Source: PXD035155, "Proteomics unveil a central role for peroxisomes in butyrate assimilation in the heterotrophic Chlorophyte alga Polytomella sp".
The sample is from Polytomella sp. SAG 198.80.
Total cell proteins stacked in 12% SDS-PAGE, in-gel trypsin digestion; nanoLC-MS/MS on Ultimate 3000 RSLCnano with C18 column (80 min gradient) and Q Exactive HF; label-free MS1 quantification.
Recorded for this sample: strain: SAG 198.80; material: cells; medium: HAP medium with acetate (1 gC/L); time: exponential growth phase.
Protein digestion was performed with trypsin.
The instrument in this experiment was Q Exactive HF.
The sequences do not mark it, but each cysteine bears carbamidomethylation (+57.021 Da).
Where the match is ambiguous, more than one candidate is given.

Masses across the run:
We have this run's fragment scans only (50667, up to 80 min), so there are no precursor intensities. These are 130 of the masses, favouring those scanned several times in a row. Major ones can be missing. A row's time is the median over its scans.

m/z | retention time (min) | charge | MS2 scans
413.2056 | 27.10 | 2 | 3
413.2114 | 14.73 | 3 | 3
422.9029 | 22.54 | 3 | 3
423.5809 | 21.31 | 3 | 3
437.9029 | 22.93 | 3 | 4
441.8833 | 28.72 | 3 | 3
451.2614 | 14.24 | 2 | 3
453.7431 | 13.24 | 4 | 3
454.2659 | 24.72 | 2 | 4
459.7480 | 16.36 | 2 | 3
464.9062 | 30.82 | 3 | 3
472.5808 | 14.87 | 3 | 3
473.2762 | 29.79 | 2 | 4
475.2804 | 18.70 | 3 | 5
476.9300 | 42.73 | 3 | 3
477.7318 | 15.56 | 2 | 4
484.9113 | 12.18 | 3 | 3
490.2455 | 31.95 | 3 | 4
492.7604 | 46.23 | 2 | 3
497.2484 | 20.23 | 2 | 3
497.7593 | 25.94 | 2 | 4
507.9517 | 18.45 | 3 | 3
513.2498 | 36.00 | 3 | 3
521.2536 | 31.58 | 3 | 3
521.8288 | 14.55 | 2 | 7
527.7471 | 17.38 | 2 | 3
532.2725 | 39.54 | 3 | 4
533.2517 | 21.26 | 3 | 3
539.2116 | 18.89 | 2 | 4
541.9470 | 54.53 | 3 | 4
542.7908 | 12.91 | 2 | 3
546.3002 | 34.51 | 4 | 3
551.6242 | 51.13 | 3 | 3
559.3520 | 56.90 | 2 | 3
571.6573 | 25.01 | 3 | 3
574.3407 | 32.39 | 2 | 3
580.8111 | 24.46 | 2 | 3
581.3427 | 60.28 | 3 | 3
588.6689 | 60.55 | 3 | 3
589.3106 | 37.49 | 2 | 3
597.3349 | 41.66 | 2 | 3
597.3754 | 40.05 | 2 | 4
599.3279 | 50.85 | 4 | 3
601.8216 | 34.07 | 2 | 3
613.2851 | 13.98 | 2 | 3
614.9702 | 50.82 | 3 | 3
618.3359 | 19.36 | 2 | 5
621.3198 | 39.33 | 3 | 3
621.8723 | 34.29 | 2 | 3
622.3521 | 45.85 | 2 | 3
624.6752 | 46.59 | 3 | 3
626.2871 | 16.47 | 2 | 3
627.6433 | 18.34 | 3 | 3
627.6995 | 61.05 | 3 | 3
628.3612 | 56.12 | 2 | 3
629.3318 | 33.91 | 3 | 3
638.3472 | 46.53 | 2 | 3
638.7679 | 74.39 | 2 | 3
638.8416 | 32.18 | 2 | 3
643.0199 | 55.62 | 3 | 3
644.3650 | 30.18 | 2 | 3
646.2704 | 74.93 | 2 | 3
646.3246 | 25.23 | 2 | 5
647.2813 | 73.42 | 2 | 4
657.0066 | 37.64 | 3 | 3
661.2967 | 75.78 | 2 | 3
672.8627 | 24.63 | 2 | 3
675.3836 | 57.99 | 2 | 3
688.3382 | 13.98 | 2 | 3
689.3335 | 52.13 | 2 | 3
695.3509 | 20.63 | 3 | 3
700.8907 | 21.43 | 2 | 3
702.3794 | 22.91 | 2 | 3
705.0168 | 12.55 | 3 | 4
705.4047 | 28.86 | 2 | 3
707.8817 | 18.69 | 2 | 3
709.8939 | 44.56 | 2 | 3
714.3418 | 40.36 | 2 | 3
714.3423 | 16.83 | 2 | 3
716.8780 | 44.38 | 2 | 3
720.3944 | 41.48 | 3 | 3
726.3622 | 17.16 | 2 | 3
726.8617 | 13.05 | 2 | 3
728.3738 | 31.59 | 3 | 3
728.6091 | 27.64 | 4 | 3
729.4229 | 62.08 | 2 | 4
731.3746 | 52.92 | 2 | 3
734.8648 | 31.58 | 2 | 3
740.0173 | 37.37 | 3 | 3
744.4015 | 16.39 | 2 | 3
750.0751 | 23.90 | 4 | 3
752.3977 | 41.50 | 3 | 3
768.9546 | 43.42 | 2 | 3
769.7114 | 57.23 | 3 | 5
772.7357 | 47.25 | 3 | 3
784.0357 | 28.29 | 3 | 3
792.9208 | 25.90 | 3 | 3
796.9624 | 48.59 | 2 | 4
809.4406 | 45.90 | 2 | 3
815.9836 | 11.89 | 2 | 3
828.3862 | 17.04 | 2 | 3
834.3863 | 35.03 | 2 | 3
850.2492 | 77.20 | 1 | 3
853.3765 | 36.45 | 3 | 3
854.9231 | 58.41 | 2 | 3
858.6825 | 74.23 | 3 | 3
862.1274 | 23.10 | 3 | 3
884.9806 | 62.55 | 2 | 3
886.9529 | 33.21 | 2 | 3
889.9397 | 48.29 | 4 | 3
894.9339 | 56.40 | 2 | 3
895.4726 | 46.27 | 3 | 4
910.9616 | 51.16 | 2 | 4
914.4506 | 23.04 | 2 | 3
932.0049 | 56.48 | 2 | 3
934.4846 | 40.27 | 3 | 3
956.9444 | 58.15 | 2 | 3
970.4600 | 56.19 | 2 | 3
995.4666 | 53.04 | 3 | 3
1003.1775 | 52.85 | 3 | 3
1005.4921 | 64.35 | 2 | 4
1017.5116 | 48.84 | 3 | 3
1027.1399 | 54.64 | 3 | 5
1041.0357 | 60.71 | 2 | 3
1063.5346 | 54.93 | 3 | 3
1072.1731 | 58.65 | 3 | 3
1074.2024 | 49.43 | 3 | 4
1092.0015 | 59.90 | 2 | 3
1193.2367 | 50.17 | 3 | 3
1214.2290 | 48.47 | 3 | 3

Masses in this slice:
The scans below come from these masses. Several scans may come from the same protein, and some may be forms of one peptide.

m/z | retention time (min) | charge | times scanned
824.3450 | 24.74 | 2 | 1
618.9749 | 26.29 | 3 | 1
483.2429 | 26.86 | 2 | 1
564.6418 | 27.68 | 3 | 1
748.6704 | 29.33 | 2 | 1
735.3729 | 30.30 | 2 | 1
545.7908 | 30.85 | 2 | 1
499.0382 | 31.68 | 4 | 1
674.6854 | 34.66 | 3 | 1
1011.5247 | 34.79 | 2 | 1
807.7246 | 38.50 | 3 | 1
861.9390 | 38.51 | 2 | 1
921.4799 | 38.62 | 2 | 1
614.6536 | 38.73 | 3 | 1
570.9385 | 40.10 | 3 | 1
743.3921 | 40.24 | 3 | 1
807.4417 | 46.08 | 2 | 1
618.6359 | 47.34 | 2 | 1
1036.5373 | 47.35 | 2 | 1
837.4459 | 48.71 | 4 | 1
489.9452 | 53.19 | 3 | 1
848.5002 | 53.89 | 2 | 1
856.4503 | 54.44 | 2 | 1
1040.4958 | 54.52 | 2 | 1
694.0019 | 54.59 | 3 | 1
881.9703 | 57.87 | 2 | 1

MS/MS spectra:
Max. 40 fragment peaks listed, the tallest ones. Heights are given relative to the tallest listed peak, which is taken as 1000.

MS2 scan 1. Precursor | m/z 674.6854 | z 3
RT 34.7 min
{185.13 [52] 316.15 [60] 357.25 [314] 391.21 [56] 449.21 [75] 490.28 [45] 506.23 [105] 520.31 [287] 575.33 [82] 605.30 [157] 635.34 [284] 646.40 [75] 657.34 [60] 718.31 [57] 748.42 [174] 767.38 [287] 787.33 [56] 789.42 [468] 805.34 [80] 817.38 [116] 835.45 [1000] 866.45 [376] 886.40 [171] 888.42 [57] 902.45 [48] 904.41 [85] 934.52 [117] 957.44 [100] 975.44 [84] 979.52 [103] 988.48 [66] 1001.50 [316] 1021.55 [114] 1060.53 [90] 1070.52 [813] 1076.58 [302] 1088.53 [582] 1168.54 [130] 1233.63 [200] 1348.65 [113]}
Candidate: LAVGPHVDPDSVSLDYPIK
Reliability: near certain, 99%
From: Fructose-bisphosphatase (PPAR00522_LOCUS13262, A0A7S0V5S2, Polytomella parva)
Assigned peaks: 185.13: b2+, 316.15: int SLD, 357.25: y3+, 391.21: int VGPH, 449.21: int PHVD, 520.31: y4+, 575.33: b6+, 635.34: y5+, 748.42: y6+, 789.42: b8+, 835.45: y7+, 934.52: y8+, 1001.50: b10+, 1021.55: y9+, 1060.53: a11+, 1070.52: b11-H2O+, 1088.53: b11+, 1233.63: y11+, 1348.65: y12+

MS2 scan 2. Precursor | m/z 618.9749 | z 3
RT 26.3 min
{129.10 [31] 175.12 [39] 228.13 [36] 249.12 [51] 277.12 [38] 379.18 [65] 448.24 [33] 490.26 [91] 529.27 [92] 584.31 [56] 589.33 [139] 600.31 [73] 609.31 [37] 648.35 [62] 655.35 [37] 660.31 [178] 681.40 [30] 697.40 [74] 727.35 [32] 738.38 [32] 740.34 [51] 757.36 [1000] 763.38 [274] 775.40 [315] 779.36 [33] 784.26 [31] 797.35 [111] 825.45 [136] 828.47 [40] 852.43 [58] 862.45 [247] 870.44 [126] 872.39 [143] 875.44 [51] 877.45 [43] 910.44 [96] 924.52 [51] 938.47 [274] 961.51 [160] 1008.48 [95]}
Candidate: WGKPSVTNLDPMEQPR
Reliability: very likely, 90%
From: Fructose-bisphosphatase (PPAR00522_LOCUS13262, A0A7S0V5S2, Polytomella parva)
Assigned peaks: 175.12: y1+, 379.18: y6++, 529.27: y4+, 655.35: b6+, 660.31: y5+, 757.36: y6+, 852.43: b8-H2O+, 870.44: b8+, 872.39: y7+

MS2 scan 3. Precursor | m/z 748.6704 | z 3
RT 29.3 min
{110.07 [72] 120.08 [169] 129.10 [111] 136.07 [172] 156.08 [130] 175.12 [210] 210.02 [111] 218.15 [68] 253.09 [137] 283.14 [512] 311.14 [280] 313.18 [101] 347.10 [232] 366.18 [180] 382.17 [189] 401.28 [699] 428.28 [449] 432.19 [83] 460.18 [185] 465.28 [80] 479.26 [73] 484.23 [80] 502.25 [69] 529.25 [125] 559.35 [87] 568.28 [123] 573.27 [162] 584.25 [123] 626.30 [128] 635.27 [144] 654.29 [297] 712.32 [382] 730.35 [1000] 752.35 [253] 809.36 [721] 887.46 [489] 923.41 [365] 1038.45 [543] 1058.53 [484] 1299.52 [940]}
Candidate: FYALQALHTCDNPGAFSGHH selected as M+1
Reliability: very likely, 85%
Alternative assignments: FYALQ[Deamidated]ALHTCDNPGAFSGHH [long shot, 5%]
From: TOG domain-containing protein (PPAR00522_LOCUS3830, A0A7S0Y9B7, Polytomella parva)
Assigned peaks (best match): 110.07: immonium H, 120.08: immonium F, 136.07: immonium Y, 156.08: y1+, 283.14: a2+, 311.14: b2+, 313.18: int ALQ, 382.17: b3+, 584.25: y5+, 712.32: y7+, 809.36: y8+, 923.41: y9+, 1038.45: y10+, 1299.52: y12+

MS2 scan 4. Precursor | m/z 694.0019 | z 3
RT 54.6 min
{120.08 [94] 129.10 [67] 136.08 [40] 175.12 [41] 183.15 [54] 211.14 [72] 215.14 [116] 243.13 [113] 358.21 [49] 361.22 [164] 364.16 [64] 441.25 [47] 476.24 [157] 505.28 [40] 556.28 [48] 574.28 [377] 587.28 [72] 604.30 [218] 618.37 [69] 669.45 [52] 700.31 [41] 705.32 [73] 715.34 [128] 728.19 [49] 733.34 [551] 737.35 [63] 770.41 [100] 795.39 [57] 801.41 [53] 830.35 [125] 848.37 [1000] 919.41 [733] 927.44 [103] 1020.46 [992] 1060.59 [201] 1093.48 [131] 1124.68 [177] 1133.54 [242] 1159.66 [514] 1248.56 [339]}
Candidate: ELMPLFTDLTADEQDSVR
Reliability: near certain, 99%
From: TOG domain-containing protein (PPAR00522_LOCUS3830, A0A7S0Y9B7, Polytomella parva)
Assigned peaks: 120.08: immonium F, 175.12: y1+, 183.15: int PL-CO, 211.14: int PL, 215.14: a2+, 243.13: b2+, 358.21: int PLF, 361.22: y3+, 476.24: y4+, 574.28: int PLFTD, 604.30: y5+, 715.34: y6-H2O+, 733.34: y6+, 830.35: y7-H2O+, 848.37: y7+, 919.41: y8+, 1020.46: y9+, 1133.54: y10+, 1248.56: y11+

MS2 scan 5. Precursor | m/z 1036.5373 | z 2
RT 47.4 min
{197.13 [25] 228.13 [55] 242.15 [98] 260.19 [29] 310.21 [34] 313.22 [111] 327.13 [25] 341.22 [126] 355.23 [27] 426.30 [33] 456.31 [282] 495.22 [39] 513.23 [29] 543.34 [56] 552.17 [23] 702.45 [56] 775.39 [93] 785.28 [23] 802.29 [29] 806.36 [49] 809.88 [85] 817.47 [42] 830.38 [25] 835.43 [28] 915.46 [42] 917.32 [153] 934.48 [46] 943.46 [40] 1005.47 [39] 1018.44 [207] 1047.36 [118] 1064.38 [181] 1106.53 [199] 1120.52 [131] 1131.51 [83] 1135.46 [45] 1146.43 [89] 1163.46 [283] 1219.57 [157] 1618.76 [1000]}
Candidate: IGAVLPDNSVCEDFVPVIK
Reliability: very likely, 90%
From: TOG domain-containing protein (PPAR00522_LOCUS3830, A0A7S0Y9B7, Polytomella parva)
Assigned peaks: 197.13: int VP, 228.13: int GAV, 242.15: b3+, 260.19: y2+, 310.21: int VLP, 313.22: a4+, 327.13: int PDN, 341.22: b4+, 456.31: y4+, 552.17: int CEDF, 702.45: y6+, 809.88: y14++, 817.47: y7+, 1106.53: y9+, 1618.76: y14+

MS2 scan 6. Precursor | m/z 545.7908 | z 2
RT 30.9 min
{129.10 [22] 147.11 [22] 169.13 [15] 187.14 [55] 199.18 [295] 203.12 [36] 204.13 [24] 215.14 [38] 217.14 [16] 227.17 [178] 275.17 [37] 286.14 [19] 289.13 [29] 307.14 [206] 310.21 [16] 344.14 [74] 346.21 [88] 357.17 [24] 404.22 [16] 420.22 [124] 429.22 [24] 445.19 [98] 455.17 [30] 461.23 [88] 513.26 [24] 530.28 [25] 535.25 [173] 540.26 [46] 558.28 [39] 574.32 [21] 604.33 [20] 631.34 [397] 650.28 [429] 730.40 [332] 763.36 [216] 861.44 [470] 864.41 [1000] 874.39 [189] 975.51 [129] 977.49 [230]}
Candidate: ILTIDDLCK
Reliability: near certain, 99%
From: Fructose-bisphosphatase (PPAR00522_LOCUS13262, A0A7S0V5S2, Polytomella parva)
Assigned peaks: 129.10: y1-H2O+, 147.11: y1+, 187.14: int LT-CO, 199.18: a2+, 215.14: int LT, 227.17: b2+, 289.13: y2-H2O+, 307.14: y2+, 310.21: b3-H2O+, 344.14: int IDD, 420.22: y3+, 445.19: int TIDD, 535.25: y4+, 650.28: y5+, 763.36: y6+, 864.41: y7+, 977.49: y8+

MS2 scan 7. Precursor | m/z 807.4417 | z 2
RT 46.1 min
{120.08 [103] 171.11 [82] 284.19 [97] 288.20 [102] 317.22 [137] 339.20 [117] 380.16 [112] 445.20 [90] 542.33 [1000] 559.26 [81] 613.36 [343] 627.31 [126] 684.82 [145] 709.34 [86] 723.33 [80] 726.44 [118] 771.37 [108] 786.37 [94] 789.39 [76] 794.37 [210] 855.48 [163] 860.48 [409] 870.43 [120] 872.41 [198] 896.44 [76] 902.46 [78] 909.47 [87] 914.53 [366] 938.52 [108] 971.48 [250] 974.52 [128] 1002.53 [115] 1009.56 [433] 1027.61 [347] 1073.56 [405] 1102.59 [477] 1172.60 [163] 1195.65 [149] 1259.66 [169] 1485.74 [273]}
Candidate: VALASVAM[Oxidation]ELAPQLGK
Reliability: near certain, 99%
From: TOG domain-containing protein (PPAR00522_LOCUS3830, A0A7S0Y9B7, Polytomella parva)
Assigned peaks: 171.11: b2+, 284.19: b3+, 317.22: y3+, 339.20: int PQL, 542.33: y5+, 613.36: y6+, 726.44: y7+, 855.48: y8+, 870.43: b9-H2O+, 938.52: y9-CH4SO+, 1002.53: y9+, 1009.56: y10-CH4SO+, 1073.56: y10+, 1259.66: y12+

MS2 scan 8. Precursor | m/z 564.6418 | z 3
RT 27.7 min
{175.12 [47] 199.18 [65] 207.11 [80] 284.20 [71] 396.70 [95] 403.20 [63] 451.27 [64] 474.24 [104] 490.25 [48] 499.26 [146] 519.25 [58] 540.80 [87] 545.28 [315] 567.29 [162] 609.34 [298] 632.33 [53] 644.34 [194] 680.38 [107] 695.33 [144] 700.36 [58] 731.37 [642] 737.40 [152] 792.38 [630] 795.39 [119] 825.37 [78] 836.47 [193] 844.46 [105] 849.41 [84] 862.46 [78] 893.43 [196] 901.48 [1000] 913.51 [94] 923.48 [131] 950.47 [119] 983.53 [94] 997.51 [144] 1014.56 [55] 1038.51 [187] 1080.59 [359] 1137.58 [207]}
Candidate: LAQEGLPFVQPHVTR
Reliability: near certain, 99%
From: Uncharacterized protein (PPAR00522_LOCUS5035, A0A7S0UX55, Polytomella parva)
Assigned peaks: 175.12: y1+, 540.80: y9++, 609.34: y5+, 700.36: b13-NH3++, 737.40: y6+, 836.47: y7+, 983.53: y8+, 1080.59: y9+

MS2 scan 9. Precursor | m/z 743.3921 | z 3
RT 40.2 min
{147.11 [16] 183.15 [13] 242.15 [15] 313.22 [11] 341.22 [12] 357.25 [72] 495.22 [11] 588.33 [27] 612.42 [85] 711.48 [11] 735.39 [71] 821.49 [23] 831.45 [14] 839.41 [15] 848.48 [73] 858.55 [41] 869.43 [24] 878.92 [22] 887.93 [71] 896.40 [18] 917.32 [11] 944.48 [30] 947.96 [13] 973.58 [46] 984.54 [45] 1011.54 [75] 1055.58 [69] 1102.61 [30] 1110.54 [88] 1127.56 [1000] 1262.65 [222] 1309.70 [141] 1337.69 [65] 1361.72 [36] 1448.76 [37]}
Compared with scan 5, this peptide measures about 156.09 Da heavier. The peaks in common include that scan's b3+ and b4+. Moved by the same mass, divided by the ion's charge: scan 5's y4+ to 612.42 (y5+ here), y6+ to 858.55 (y7+ here), y7+ to 973.58 (y8+ here), y9+ to 1262.65 (y10+ here), y14++ to 887.93 (y15++ here).
Candidate: IGAVLPDNSVCEDFVPVIKR
Reliability: near certain, 99%
From: TOG domain-containing protein (PPAR00522_LOCUS3830, A0A7S0Y9B7, Polytomella parva)
Assigned peaks: 242.15: b3+, 313.22: a4+, 341.22: b4+, 612.42: y5+, 711.48: y6+, 839.41: y14++, 858.55: y7+, 878.92: y15-H2O++, 887.93: y15++, 944.48: y16++, 973.58: y8+, 1102.61: y9+, 1262.65: y10+, 1361.72: y11+, 1448.76: y12+
Further peaks fit a co-eluting peptide: RGFVQFIYDPIK (2+, m/z 741.90): 147.11: y1+, 357.25: y3+, 588.33: b5+, 735.39: b6+, 848.48: b7+

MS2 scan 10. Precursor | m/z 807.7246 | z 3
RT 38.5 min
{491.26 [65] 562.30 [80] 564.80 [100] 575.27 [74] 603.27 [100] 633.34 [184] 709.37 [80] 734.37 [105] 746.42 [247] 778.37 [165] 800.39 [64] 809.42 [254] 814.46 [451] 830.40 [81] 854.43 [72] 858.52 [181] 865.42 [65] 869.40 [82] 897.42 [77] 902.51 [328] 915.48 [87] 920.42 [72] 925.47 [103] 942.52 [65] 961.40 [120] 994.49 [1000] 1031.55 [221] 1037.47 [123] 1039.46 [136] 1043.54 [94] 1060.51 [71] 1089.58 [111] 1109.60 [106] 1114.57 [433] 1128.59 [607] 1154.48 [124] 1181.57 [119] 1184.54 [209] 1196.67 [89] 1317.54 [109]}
Candidate: AGTAVDIM[Oxidation]M[Oxidation]GVGGTPEGVIAACALK
Reliability: very likely, 90%
From: Fructose-bisphosphatase (PPAR00522_LOCUS13262, A0A7S0V5S2, Polytomella parva)
Assigned peaks: 491.26: y4+, 562.30: y5+, 564.80: y11++, 633.34: y6+, 746.42: y7+, 897.42: y18++, 902.51: y9+, 961.40: b10-H2O+, 1031.55: y10+, 1128.59: y11+

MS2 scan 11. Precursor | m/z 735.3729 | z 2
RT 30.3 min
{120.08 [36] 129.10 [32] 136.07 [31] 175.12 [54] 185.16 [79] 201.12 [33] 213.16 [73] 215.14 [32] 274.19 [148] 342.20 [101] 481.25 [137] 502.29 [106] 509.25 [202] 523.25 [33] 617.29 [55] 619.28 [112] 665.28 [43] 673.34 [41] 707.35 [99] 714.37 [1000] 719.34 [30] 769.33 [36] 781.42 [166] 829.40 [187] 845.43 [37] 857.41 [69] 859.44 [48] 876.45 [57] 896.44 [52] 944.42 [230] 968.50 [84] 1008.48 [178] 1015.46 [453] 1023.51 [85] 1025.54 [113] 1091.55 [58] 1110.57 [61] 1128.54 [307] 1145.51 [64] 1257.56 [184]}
Candidate: LVELADDPDIDVR
Reliability: near certain, 99%
From: TOG domain-containing protein (PPAR00522_LOCUS3830, A0A7S0Y9B7, Polytomella parva)
Assigned peaks: 175.12: y1+, 185.16: a2+, 213.16: b2+, 274.19: y2+, 342.20: b3+, 502.29: y4+, 714.37: y6+, 829.40: y7+, 944.42: y8+, 1015.46: y9+, 1128.54: y10+

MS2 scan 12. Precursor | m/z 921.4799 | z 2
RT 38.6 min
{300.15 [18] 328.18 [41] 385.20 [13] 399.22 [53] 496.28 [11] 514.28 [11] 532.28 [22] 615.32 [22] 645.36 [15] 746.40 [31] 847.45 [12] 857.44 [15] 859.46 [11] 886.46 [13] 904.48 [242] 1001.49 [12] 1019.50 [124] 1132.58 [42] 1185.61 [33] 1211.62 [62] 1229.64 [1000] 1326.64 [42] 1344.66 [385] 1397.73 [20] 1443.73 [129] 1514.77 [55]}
Candidate: VDIAVDPLDGTTLTAQGR
Reliability: near certain, 99%
From: Fructose-bisphosphatase (PPAR00522_LOCUS13262, A0A7S0V5S2, Polytomella parva)
Assigned peaks: 300.15: int DIA, 328.18: b3+, 399.22: b4+, 532.28: y5+, 615.32: y12++, 645.36: y6+, 746.40: y7+, 847.45: y8+, 886.46: y9-H2O+, 904.48: y9+, 1001.49: y10-H2O+, 1019.50: y10+, 1132.58: y11+, 1211.62: y12-H2O+, 1229.64: y12+, 1344.66: y13+, 1443.73: y14+, 1514.77: y15+

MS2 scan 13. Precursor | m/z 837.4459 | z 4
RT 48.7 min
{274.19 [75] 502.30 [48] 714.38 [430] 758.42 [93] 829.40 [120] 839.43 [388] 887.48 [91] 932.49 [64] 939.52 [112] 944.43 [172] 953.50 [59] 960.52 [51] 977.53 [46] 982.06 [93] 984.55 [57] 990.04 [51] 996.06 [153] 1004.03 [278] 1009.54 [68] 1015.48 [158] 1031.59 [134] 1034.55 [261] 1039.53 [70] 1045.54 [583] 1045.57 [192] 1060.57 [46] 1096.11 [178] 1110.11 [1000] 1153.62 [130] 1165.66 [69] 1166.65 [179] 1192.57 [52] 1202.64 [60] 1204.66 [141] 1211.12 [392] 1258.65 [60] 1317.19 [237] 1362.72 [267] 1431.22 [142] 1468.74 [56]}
Relative to scan 11, this peptide measures about 1877.02 Da heavier. Recurring here: scan 11's y2+, y4+, y6+, y7+, y8+ and y9+.
Candidate: VISLVDRPVADSVIRPCLVELADDPDIDVR
Reliability: very likely, 90%
From: TOG domain-containing protein (PPAR00522_LOCUS3830, A0A7S0Y9B7, Polytomella parva)
Assigned peaks: 274.19: y2+, 502.30: y4+, 714.38: y6+, 829.40: y7+, 939.52: b17++, 944.43: y8+, 996.06: b18++, 1015.48: y9+, 1039.53: y18-NH3++, 1045.54: y28+++, 1110.11: b20++, 1165.66: b11+, 1166.65: b21++, 1317.19: b24++

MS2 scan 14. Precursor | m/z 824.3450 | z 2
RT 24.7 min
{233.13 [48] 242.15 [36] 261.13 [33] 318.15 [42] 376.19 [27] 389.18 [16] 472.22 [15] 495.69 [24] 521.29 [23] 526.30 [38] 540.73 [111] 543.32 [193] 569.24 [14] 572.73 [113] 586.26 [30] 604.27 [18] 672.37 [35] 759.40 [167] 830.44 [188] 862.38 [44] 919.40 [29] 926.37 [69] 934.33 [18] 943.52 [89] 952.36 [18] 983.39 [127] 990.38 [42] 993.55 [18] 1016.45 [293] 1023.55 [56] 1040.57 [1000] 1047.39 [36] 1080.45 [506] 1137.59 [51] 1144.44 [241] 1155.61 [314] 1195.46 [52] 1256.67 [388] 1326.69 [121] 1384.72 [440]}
Candidate: GALFDPGPCM[Oxidation]YM[Oxidation]EK
Reliability: very likely, 90%
From: Fructose-bisphosphatase (PPAR00522_LOCUS13262, A0A7S0V5S2, Polytomella parva)
Assigned peaks: 242.15: b3+, 495.69: y7++, 540.73: y9-CH4SO++, 569.24: y4-NH3+, 572.73: y9++, 586.26: y4+, 926.37: y7-CH4SO+, 983.39: y8-CH4SO+, 990.38: y7+, 1047.39: y8+, 1080.45: y9-CH4SO+, 1144.44: y9+

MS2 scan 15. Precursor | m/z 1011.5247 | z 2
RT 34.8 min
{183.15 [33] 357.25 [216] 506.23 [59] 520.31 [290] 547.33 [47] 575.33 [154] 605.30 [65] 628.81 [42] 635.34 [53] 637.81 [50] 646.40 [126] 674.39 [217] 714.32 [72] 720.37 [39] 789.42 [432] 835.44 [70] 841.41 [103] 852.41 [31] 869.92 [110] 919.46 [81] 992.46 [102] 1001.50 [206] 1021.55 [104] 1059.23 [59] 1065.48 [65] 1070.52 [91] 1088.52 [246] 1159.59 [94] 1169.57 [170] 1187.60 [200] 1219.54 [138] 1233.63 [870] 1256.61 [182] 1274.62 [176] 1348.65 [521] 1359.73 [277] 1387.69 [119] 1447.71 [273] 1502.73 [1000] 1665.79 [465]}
The same neutral mass as scan 1, at another charge and at about the same time. The peaks in common include scan 1's b11+, y3+, y4+, y5+, y7+, y9+, y11+ and y12+.
Candidate: LAVGPHVDPDSVSLDYPIK
Reliability: near certain, 99%
From: Fructose-bisphosphatase (PPAR00522_LOCUS13262, A0A7S0V5S2, Polytomella parva)
Assigned peaks: 357.25: y3+, 520.31: y4+, 547.33: a6+, 575.33: b6+, 628.81: b13-H2O++, 635.34: y5+, 637.81: b13++, 646.40: a7+, 674.39: b7+, 789.42: b8+, 835.44: y7+, 841.41: y15++, 869.92: y16++, 919.46: y17++, 1001.50: b10+, 1021.55: y9+, 1070.52: b11-H2O+, 1088.52: b11+, 1169.57: b12-H2O+, 1187.60: b12+, 1233.63: y11+, 1256.61: b13-H2O+, 1274.62: b13+, 1348.65: y12+, 1387.69: b14+, 1447.71: y13+, 1502.73: b15+, 1665.79: b16+

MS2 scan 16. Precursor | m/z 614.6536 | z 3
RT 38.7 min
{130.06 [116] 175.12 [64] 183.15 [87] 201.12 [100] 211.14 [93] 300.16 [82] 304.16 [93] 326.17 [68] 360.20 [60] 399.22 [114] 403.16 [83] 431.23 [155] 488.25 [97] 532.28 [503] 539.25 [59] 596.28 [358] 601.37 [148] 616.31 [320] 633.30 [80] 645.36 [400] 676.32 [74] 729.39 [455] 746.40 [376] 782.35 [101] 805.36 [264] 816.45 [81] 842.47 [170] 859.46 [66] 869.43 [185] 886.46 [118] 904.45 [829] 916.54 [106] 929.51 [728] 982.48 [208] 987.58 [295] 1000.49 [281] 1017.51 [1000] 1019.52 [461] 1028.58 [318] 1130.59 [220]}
The same neutral mass as scan 12, in a different charge state and at about the same time. The peaks in common include scan 12's b4+, y5+, y6+, y7+ and y10+.
Candidate: VDIAVDPLDGTTLTAQGR
Reliability: very likely, 90%
From: Fructose-bisphosphatase (PPAR00522_LOCUS13262, A0A7S0V5S2, Polytomella parva)
Assigned peaks: 175.12: y1+, 326.17: int DPL, 360.20: y3+, 399.22: b4+, 431.23: y4+, 532.28: y5+, 645.36: y6+, 729.39: y7-NH3+, 746.40: y7+, 886.46: y9-H2O+, 1019.52: y10+
Further peaks fit a co-eluting peptide: SLVSLIQQAGGR (2+, m/z 614.85): 201.12: b2+, 488.25: y5+, 616.31: y6+, 929.51: y9+, 1028.58: y10+

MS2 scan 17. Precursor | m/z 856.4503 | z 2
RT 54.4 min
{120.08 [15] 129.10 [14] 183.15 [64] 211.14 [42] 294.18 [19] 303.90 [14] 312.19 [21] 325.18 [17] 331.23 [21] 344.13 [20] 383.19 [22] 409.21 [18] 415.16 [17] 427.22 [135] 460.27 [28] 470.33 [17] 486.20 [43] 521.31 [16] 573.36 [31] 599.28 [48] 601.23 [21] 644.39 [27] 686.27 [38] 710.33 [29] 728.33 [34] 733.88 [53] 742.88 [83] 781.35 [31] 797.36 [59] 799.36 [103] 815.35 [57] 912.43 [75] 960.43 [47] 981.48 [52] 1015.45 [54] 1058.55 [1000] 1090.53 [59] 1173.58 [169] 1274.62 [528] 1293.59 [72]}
Candidate: VGAPLTDPMDAAIEALK
Reliability: near certain, 99%
From: FACT complex subunit (PPAR00522_LOCUS21503, A0A7S0VKR2, Polytomella parva)
Assigned peaks: 129.10: a2+, 183.15: int PL-CO, 211.14: int PL, 294.18: int PLT-H2O, 312.19: int PLT, 325.18: b4+, 331.23: y3+, 344.13: int DPM, 415.16: int PMDA, 427.22: int PLTD, 460.27: y4+, 486.20: int PMDAA, 521.31: b6-H2O+, 573.36: y5+, 599.28: int PMDAAI, 644.39: y6+, 733.88: y14-H2O++, 742.88: y14++, 1058.55: y10+, 1173.58: y11+, 1274.62: y12+

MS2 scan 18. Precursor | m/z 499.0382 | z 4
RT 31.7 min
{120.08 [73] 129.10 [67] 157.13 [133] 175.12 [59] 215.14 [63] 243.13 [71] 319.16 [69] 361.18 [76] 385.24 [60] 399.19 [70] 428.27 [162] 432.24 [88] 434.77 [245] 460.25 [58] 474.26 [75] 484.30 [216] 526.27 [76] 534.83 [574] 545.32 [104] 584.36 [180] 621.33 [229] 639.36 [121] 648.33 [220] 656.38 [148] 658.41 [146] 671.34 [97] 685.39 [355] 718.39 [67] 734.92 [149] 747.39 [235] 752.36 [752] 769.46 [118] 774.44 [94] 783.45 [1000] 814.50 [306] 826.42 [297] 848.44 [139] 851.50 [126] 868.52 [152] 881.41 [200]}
Candidate: ALDKPVSDVTVVILDRPR
Reliability: near certain, 99%
From: Fructose-bisphosphatase (PPAR00522_LOCUS13262, A0A7S0V5S2, Polytomella parva)
Assigned peaks: 157.13: a2+, 175.12: y1+, 385.24: y6++, 399.19: int PVSD, 428.27: y3+, 434.77: y7++, 484.30: y8++, 526.27: y4-NH3+, 534.83: y9++, 584.36: y10++, 639.36: y5-NH3+, 656.38: y5+, 685.39: y12++, 734.92: y13++, 769.46: y6+, 826.42: b8+, 851.50: y7-NH3+, 868.52: y7+

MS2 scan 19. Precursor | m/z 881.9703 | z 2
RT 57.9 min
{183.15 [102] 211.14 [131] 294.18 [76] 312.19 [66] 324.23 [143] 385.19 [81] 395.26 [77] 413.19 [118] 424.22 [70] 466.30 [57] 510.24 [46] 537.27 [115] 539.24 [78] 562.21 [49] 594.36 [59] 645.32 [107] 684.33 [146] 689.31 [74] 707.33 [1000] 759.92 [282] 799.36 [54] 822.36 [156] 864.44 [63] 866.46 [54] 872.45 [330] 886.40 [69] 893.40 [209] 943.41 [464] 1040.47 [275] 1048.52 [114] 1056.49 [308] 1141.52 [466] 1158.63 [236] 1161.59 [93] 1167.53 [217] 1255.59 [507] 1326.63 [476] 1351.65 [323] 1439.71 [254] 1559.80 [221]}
Candidate: IPLLAAQLGSDFFQDK
Reliability: near certain, 99%
From: TOG domain-containing protein (PPAR00522_LOCUS3830, A0A7S0Y9B7, Polytomella parva)
Assigned peaks: 183.15: a2+, 211.14: b2+, 324.23: b3+, 395.26: int PLLA, 466.30: int PLLAA, 537.27: y4+, 594.36: int PLLAAQ, 684.33: y5+, 799.36: y6+, 943.41: y8+, 1056.49: y9+, 1167.53: y10-NH3+, 1255.59: y11+, 1326.63: y12+, 1439.71: y13+

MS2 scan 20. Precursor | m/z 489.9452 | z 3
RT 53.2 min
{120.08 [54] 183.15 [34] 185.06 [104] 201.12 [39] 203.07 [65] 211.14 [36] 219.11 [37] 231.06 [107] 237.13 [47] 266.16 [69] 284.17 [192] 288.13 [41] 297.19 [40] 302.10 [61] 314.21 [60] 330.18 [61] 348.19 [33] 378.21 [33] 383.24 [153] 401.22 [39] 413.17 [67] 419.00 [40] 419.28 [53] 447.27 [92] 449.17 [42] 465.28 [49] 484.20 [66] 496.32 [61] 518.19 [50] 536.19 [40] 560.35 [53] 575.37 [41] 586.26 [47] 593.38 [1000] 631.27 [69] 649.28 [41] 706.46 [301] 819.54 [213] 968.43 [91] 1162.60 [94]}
Candidate: DDAFSLLLPIVHK
Reliability: near certain, 99%
From: TOG domain-containing protein (PPAR00522_LOCUS3830, A0A7S0Y9B7, Polytomella parva)
Assigned peaks: 120.08: immonium F, 183.15: int LP-CO, 201.12: int SL, 203.07: a2+, 211.14: int LP, 219.11: int AF, 231.06: b2+, 237.13: int VH, 266.16: y2-H2O+, 284.17: y2+, 297.19: y5++, 302.10: b3+, 314.21: int SLL, 330.18: int FSL-H2O, 348.19: int FSL, 383.24: y3+, 447.27: int PIVH, 449.17: b4+, 496.32: y4+, 518.19: b5-H2O+, 536.19: b5+, 593.38: y5+, 631.27: b6-H2O+, 649.28: b6+, 706.46: y6+, 819.54: y7+

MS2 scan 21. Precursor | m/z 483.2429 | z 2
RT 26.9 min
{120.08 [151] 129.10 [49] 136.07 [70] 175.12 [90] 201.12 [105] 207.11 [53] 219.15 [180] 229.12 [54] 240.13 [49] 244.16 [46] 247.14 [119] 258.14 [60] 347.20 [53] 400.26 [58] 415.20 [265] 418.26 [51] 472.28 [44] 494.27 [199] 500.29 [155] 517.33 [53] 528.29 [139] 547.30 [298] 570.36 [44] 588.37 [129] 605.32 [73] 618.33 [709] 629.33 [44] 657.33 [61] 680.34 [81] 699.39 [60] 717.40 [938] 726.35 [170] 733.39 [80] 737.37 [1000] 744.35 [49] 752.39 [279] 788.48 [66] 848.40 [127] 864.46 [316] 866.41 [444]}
Candidate: VEGWFTAR
Reliability: near certain, 99%
From: TOG domain-containing protein (PPAR00522_LOCUS3830, A0A7S0Y9B7, Polytomella parva)
Assigned peaks: 120.08: immonium F, 175.12: y1+, 201.12: a2+, 229.12: b2+, 258.14: a3+, 347.20: y3+, 494.27: y4+, 680.34: y5+, 737.37: y6+, 848.40: y7-H2O+, 866.41: y7+

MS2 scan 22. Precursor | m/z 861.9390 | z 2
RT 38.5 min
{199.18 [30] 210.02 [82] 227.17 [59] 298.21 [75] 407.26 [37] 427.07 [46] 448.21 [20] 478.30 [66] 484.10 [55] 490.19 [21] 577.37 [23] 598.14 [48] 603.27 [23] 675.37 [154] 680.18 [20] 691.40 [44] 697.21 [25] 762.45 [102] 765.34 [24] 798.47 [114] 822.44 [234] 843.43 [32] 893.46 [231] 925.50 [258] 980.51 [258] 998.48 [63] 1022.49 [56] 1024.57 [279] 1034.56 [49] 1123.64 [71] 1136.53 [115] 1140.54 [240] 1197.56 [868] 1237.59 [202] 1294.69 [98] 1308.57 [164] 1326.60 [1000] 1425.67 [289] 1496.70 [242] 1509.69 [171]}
Candidate: LLAVEGCSAFSQALTR
Reliability: near certain, 99%
From: TOG domain-containing protein (PPAR00522_LOCUS3830, A0A7S0Y9B7, Polytomella parva)
Assigned peaks: 199.18: a2+, 227.17: b2+, 298.21: b3+, 675.37: y6+, 822.44: y7+, 980.51: y9+, 1140.54: y10+, 1197.56: y11+, 1308.57: y12-H2O+, 1326.60: y12+, 1425.67: y13+, 1496.70: y14+

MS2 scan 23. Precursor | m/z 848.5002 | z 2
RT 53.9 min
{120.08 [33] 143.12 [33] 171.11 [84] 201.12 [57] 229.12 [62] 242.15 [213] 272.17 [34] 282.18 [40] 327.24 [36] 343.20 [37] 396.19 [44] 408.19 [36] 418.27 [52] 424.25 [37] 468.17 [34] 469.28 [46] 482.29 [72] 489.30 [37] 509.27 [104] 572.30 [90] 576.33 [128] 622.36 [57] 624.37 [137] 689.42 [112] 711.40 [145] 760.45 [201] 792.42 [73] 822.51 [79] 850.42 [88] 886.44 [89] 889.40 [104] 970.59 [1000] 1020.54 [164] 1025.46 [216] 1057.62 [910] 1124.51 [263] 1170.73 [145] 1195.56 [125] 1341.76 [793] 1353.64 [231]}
Candidate: AVAIGNLSPLALSAALSK
Reliability: near certain, 99%
From: RRM domain-containing protein (PPAR00522_LOCUS6611, A0A7S0YH49, Polytomella parva)
Assigned peaks: 143.12: a2+, 171.11: b2+, 201.12: int LS, 242.15: b3+, 282.18: int PLA, 343.20: int ALSA, 418.27: y4+, 482.29: int PLALS, 489.30: y5+, 509.27: b6-NH3+, 576.33: y6+, 622.36: b7-NH3+, 689.42: y7+, 760.45: y8+, 970.59: y10+, 1057.62: y11+, 1341.76: y14+

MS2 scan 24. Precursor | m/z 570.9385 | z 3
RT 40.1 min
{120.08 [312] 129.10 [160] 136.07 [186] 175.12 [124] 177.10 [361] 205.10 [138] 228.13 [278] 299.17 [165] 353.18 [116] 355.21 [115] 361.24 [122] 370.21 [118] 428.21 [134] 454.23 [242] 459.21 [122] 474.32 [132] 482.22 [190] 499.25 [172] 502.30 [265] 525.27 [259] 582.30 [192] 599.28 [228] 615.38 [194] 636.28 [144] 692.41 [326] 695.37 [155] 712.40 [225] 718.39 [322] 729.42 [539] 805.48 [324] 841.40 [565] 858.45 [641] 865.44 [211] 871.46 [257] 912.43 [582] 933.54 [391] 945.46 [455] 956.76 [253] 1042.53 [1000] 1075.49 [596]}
Candidate: GFGFVQYALEEDAHK
Reliability: very likely, 90%
From: RRM domain-containing protein (PPAR00522_LOCUS6611, A0A7S0YH49, Polytomella parva)
Assigned peaks: 120.08: immonium F, 129.10: y1-H2O+, 136.07: immonium Y, 177.10: a2+, 205.10: b2+, 355.21: y3+, 599.28: y5+, 841.40: y7+, 912.43: y8+, 1075.49: y9+

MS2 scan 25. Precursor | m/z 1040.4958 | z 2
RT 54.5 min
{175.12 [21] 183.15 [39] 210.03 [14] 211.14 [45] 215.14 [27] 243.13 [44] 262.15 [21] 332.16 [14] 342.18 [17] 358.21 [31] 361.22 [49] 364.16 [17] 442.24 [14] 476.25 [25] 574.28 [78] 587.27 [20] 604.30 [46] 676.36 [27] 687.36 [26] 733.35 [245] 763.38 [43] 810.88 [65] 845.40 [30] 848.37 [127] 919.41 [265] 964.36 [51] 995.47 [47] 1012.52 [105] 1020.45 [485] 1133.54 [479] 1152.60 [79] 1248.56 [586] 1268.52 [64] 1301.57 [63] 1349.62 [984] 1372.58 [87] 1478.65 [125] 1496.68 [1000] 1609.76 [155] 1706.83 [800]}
Same neutral mass as scan 4, in a different charge state and at about the same time. The peaks in common include that scan's y4+, y5+, y6+, y7+, y8+, y9+, y10+ and y11+.
Candidate: ELMPLFTDLTADEQDSVR
Reliability: near certain, 99%
From: TOG domain-containing protein (PPAR00522_LOCUS3830, A0A7S0Y9B7, Polytomella parva)
Assigned peaks: 175.12: y1+, 183.15: int PL-CO, 211.14: int PL, 215.14: a2+, 243.13: b2+, 342.18: int LMP, 358.21: int PLF, 361.22: y3+, 476.25: y4+, 574.28: int PLFTD, 587.27: y5-NH3+, 604.30: y5+, 733.35: y6+, 845.40: y15-NH3++, 848.37: y7+, 919.41: y8+, 1020.45: y9+, 1133.54: y10+, 1248.56: y11+, 1349.62: y12+, 1478.65: y13-H2O+, 1496.68: y13+, 1609.76: y14+, 1706.83: y15+

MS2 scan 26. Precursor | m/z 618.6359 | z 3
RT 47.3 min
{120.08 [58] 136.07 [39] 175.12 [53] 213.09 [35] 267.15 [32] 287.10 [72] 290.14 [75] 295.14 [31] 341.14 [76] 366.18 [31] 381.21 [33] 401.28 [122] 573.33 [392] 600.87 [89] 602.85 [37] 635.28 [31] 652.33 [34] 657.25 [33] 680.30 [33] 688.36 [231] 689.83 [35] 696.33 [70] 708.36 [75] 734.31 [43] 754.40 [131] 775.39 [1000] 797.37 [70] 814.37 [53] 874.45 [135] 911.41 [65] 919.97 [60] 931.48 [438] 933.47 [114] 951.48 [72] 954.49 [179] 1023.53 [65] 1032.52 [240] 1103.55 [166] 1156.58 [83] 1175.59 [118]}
Candidate: GNDVFFAATGVSDGDLLR
Reliability: near certain, 99%
From: Fructose-bisphosphatase (PPAR00522_LOCUS13262, A0A7S0V5S2, Polytomella parva)
Assigned peaks: 120.08: immonium F, 175.12: y1+, 267.15: int FF-CO, 287.10: b3+, 295.14: int FF, 366.18: int FFA, 401.28: y3+, 573.33: y5+, 652.33: y13-H2O++, 680.30: b6+, 688.36: y6+, 734.31: b7-NH3+, 775.39: y7+, 874.45: y8+, 931.48: y9+, 1032.52: y10+, 1156.58: y12-H2O+

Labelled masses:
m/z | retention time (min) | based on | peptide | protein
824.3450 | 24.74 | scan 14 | GALFDPGPCM[Oxidation]YM[Oxidation]EK | Fructose-bisphosphatase (A0A7S0V5S2)
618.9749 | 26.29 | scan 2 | WGKPSVTNLDPMEQPR | Fructose-bisphosphatase (A0A7S0V5S2)
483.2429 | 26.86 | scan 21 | VEGWFTAR | TOG domain-containing protein (A0A7S0Y9B7)
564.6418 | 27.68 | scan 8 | LAQEGLPFVQPHVTR | Uncharacterized protein (A0A7S0UX55)
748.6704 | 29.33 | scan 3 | FYALQALHTCDNPGAFSGHH selected as M+1 | TOG domain-containing protein (A0A7S0Y9B7)
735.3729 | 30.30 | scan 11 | LVELADDPDIDVR | TOG domain-containing protein (A0A7S0Y9B7)
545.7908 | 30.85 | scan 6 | ILTIDDLCK | Fructose-bisphosphatase (A0A7S0V5S2)
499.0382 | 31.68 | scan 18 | ALDKPVSDVTVVILDRPR | Fructose-bisphosphatase (A0A7S0V5S2)
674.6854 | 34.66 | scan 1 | LAVGPHVDPDSVSLDYPIK | Fructose-bisphosphatase (A0A7S0V5S2)
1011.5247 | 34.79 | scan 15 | LAVGPHVDPDSVSLDYPIK | Fructose-bisphosphatase (A0A7S0V5S2)
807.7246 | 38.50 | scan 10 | AGTAVDIM[Oxidation]M[Oxidation]GVGGTPEGVIAACALK | Fructose-bisphosphatase (A0A7S0V5S2)
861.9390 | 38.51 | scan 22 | LLAVEGCSAFSQALTR | TOG domain-containing protein (A0A7S0Y9B7)
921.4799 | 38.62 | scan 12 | VDIAVDPLDGTTLTAQGR | Fructose-bisphosphatase (A0A7S0V5S2)
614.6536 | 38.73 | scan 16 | VDIAVDPLDGTTLTAQGR | Fructose-bisphosphatase (A0A7S0V5S2)
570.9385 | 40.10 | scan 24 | GFGFVQYALEEDAHK | RRM domain-containing protein (A0A7S0YH49)
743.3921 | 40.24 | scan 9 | IGAVLPDNSVCEDFVPVIKR | TOG domain-containing protein (A0A7S0Y9B7)
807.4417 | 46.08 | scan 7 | VALASVAM[Oxidation]ELAPQLGK | TOG domain-containing protein (A0A7S0Y9B7)
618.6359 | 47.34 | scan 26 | GNDVFFAATGVSDGDLLR | Fructose-bisphosphatase (A0A7S0V5S2)
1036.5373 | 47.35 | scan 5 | IGAVLPDNSVCEDFVPVIK | TOG domain-containing protein (A0A7S0Y9B7)
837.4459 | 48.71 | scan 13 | VISLVDRPVADSVIRPCLVELADDPDIDVR | TOG domain-containing protein (A0A7S0Y9B7)
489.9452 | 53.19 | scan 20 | DDAFSLLLPIVHK | TOG domain-containing protein (A0A7S0Y9B7)
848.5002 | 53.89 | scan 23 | AVAIGNLSPLALSAALSK | RRM domain-containing protein (A0A7S0YH49)
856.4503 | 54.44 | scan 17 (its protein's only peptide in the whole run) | VGAPLTDPMDAAIEALK | FACT complex subunit (A0A7S0VKR2) (rests on one peptide)
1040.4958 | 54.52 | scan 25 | ELMPLFTDLTADEQDSVR | TOG domain-containing protein (A0A7S0Y9B7)
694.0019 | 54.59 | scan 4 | ELMPLFTDLTADEQDSVR | TOG domain-containing protein (A0A7S0Y9B7)
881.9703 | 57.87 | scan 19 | IPLLAAQLGSDFFQDK | TOG domain-containing protein (A0A7S0Y9B7)

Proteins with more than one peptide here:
- Scans 1, 2, 6, 10, 12, 14, 15, 16, 18 and 26: 8 peptides of Fructose-bisphosphatase (PPAR00522_LOCUS13262, A0A7S0V5S2, Polytomella parva). These scans cover residues 55-72, 85-117, 126-143, 175-199, 230-256 and 288-303 of its 312 residues.
- Scans 3, 4, 5, 7, 9, 11, 13, 19, 20, 21, 22 and 25: 11 peptides of TOG domain-containing protein (PPAR00522_LOCUS3830, A0A7S0Y9B7, Polytomella parva). These scans cover residues 115-134, 138-145, 205-251, 340-355, 424-439 and 544-593 of its 593 residues.
- Scans 23 and 24: 2 peptides of RRM domain-containing protein (PPAR00522_LOCUS6611, A0A7S0YH49, Polytomella parva). These scans cover residues 50-64 and 197-214 of its 309 residues.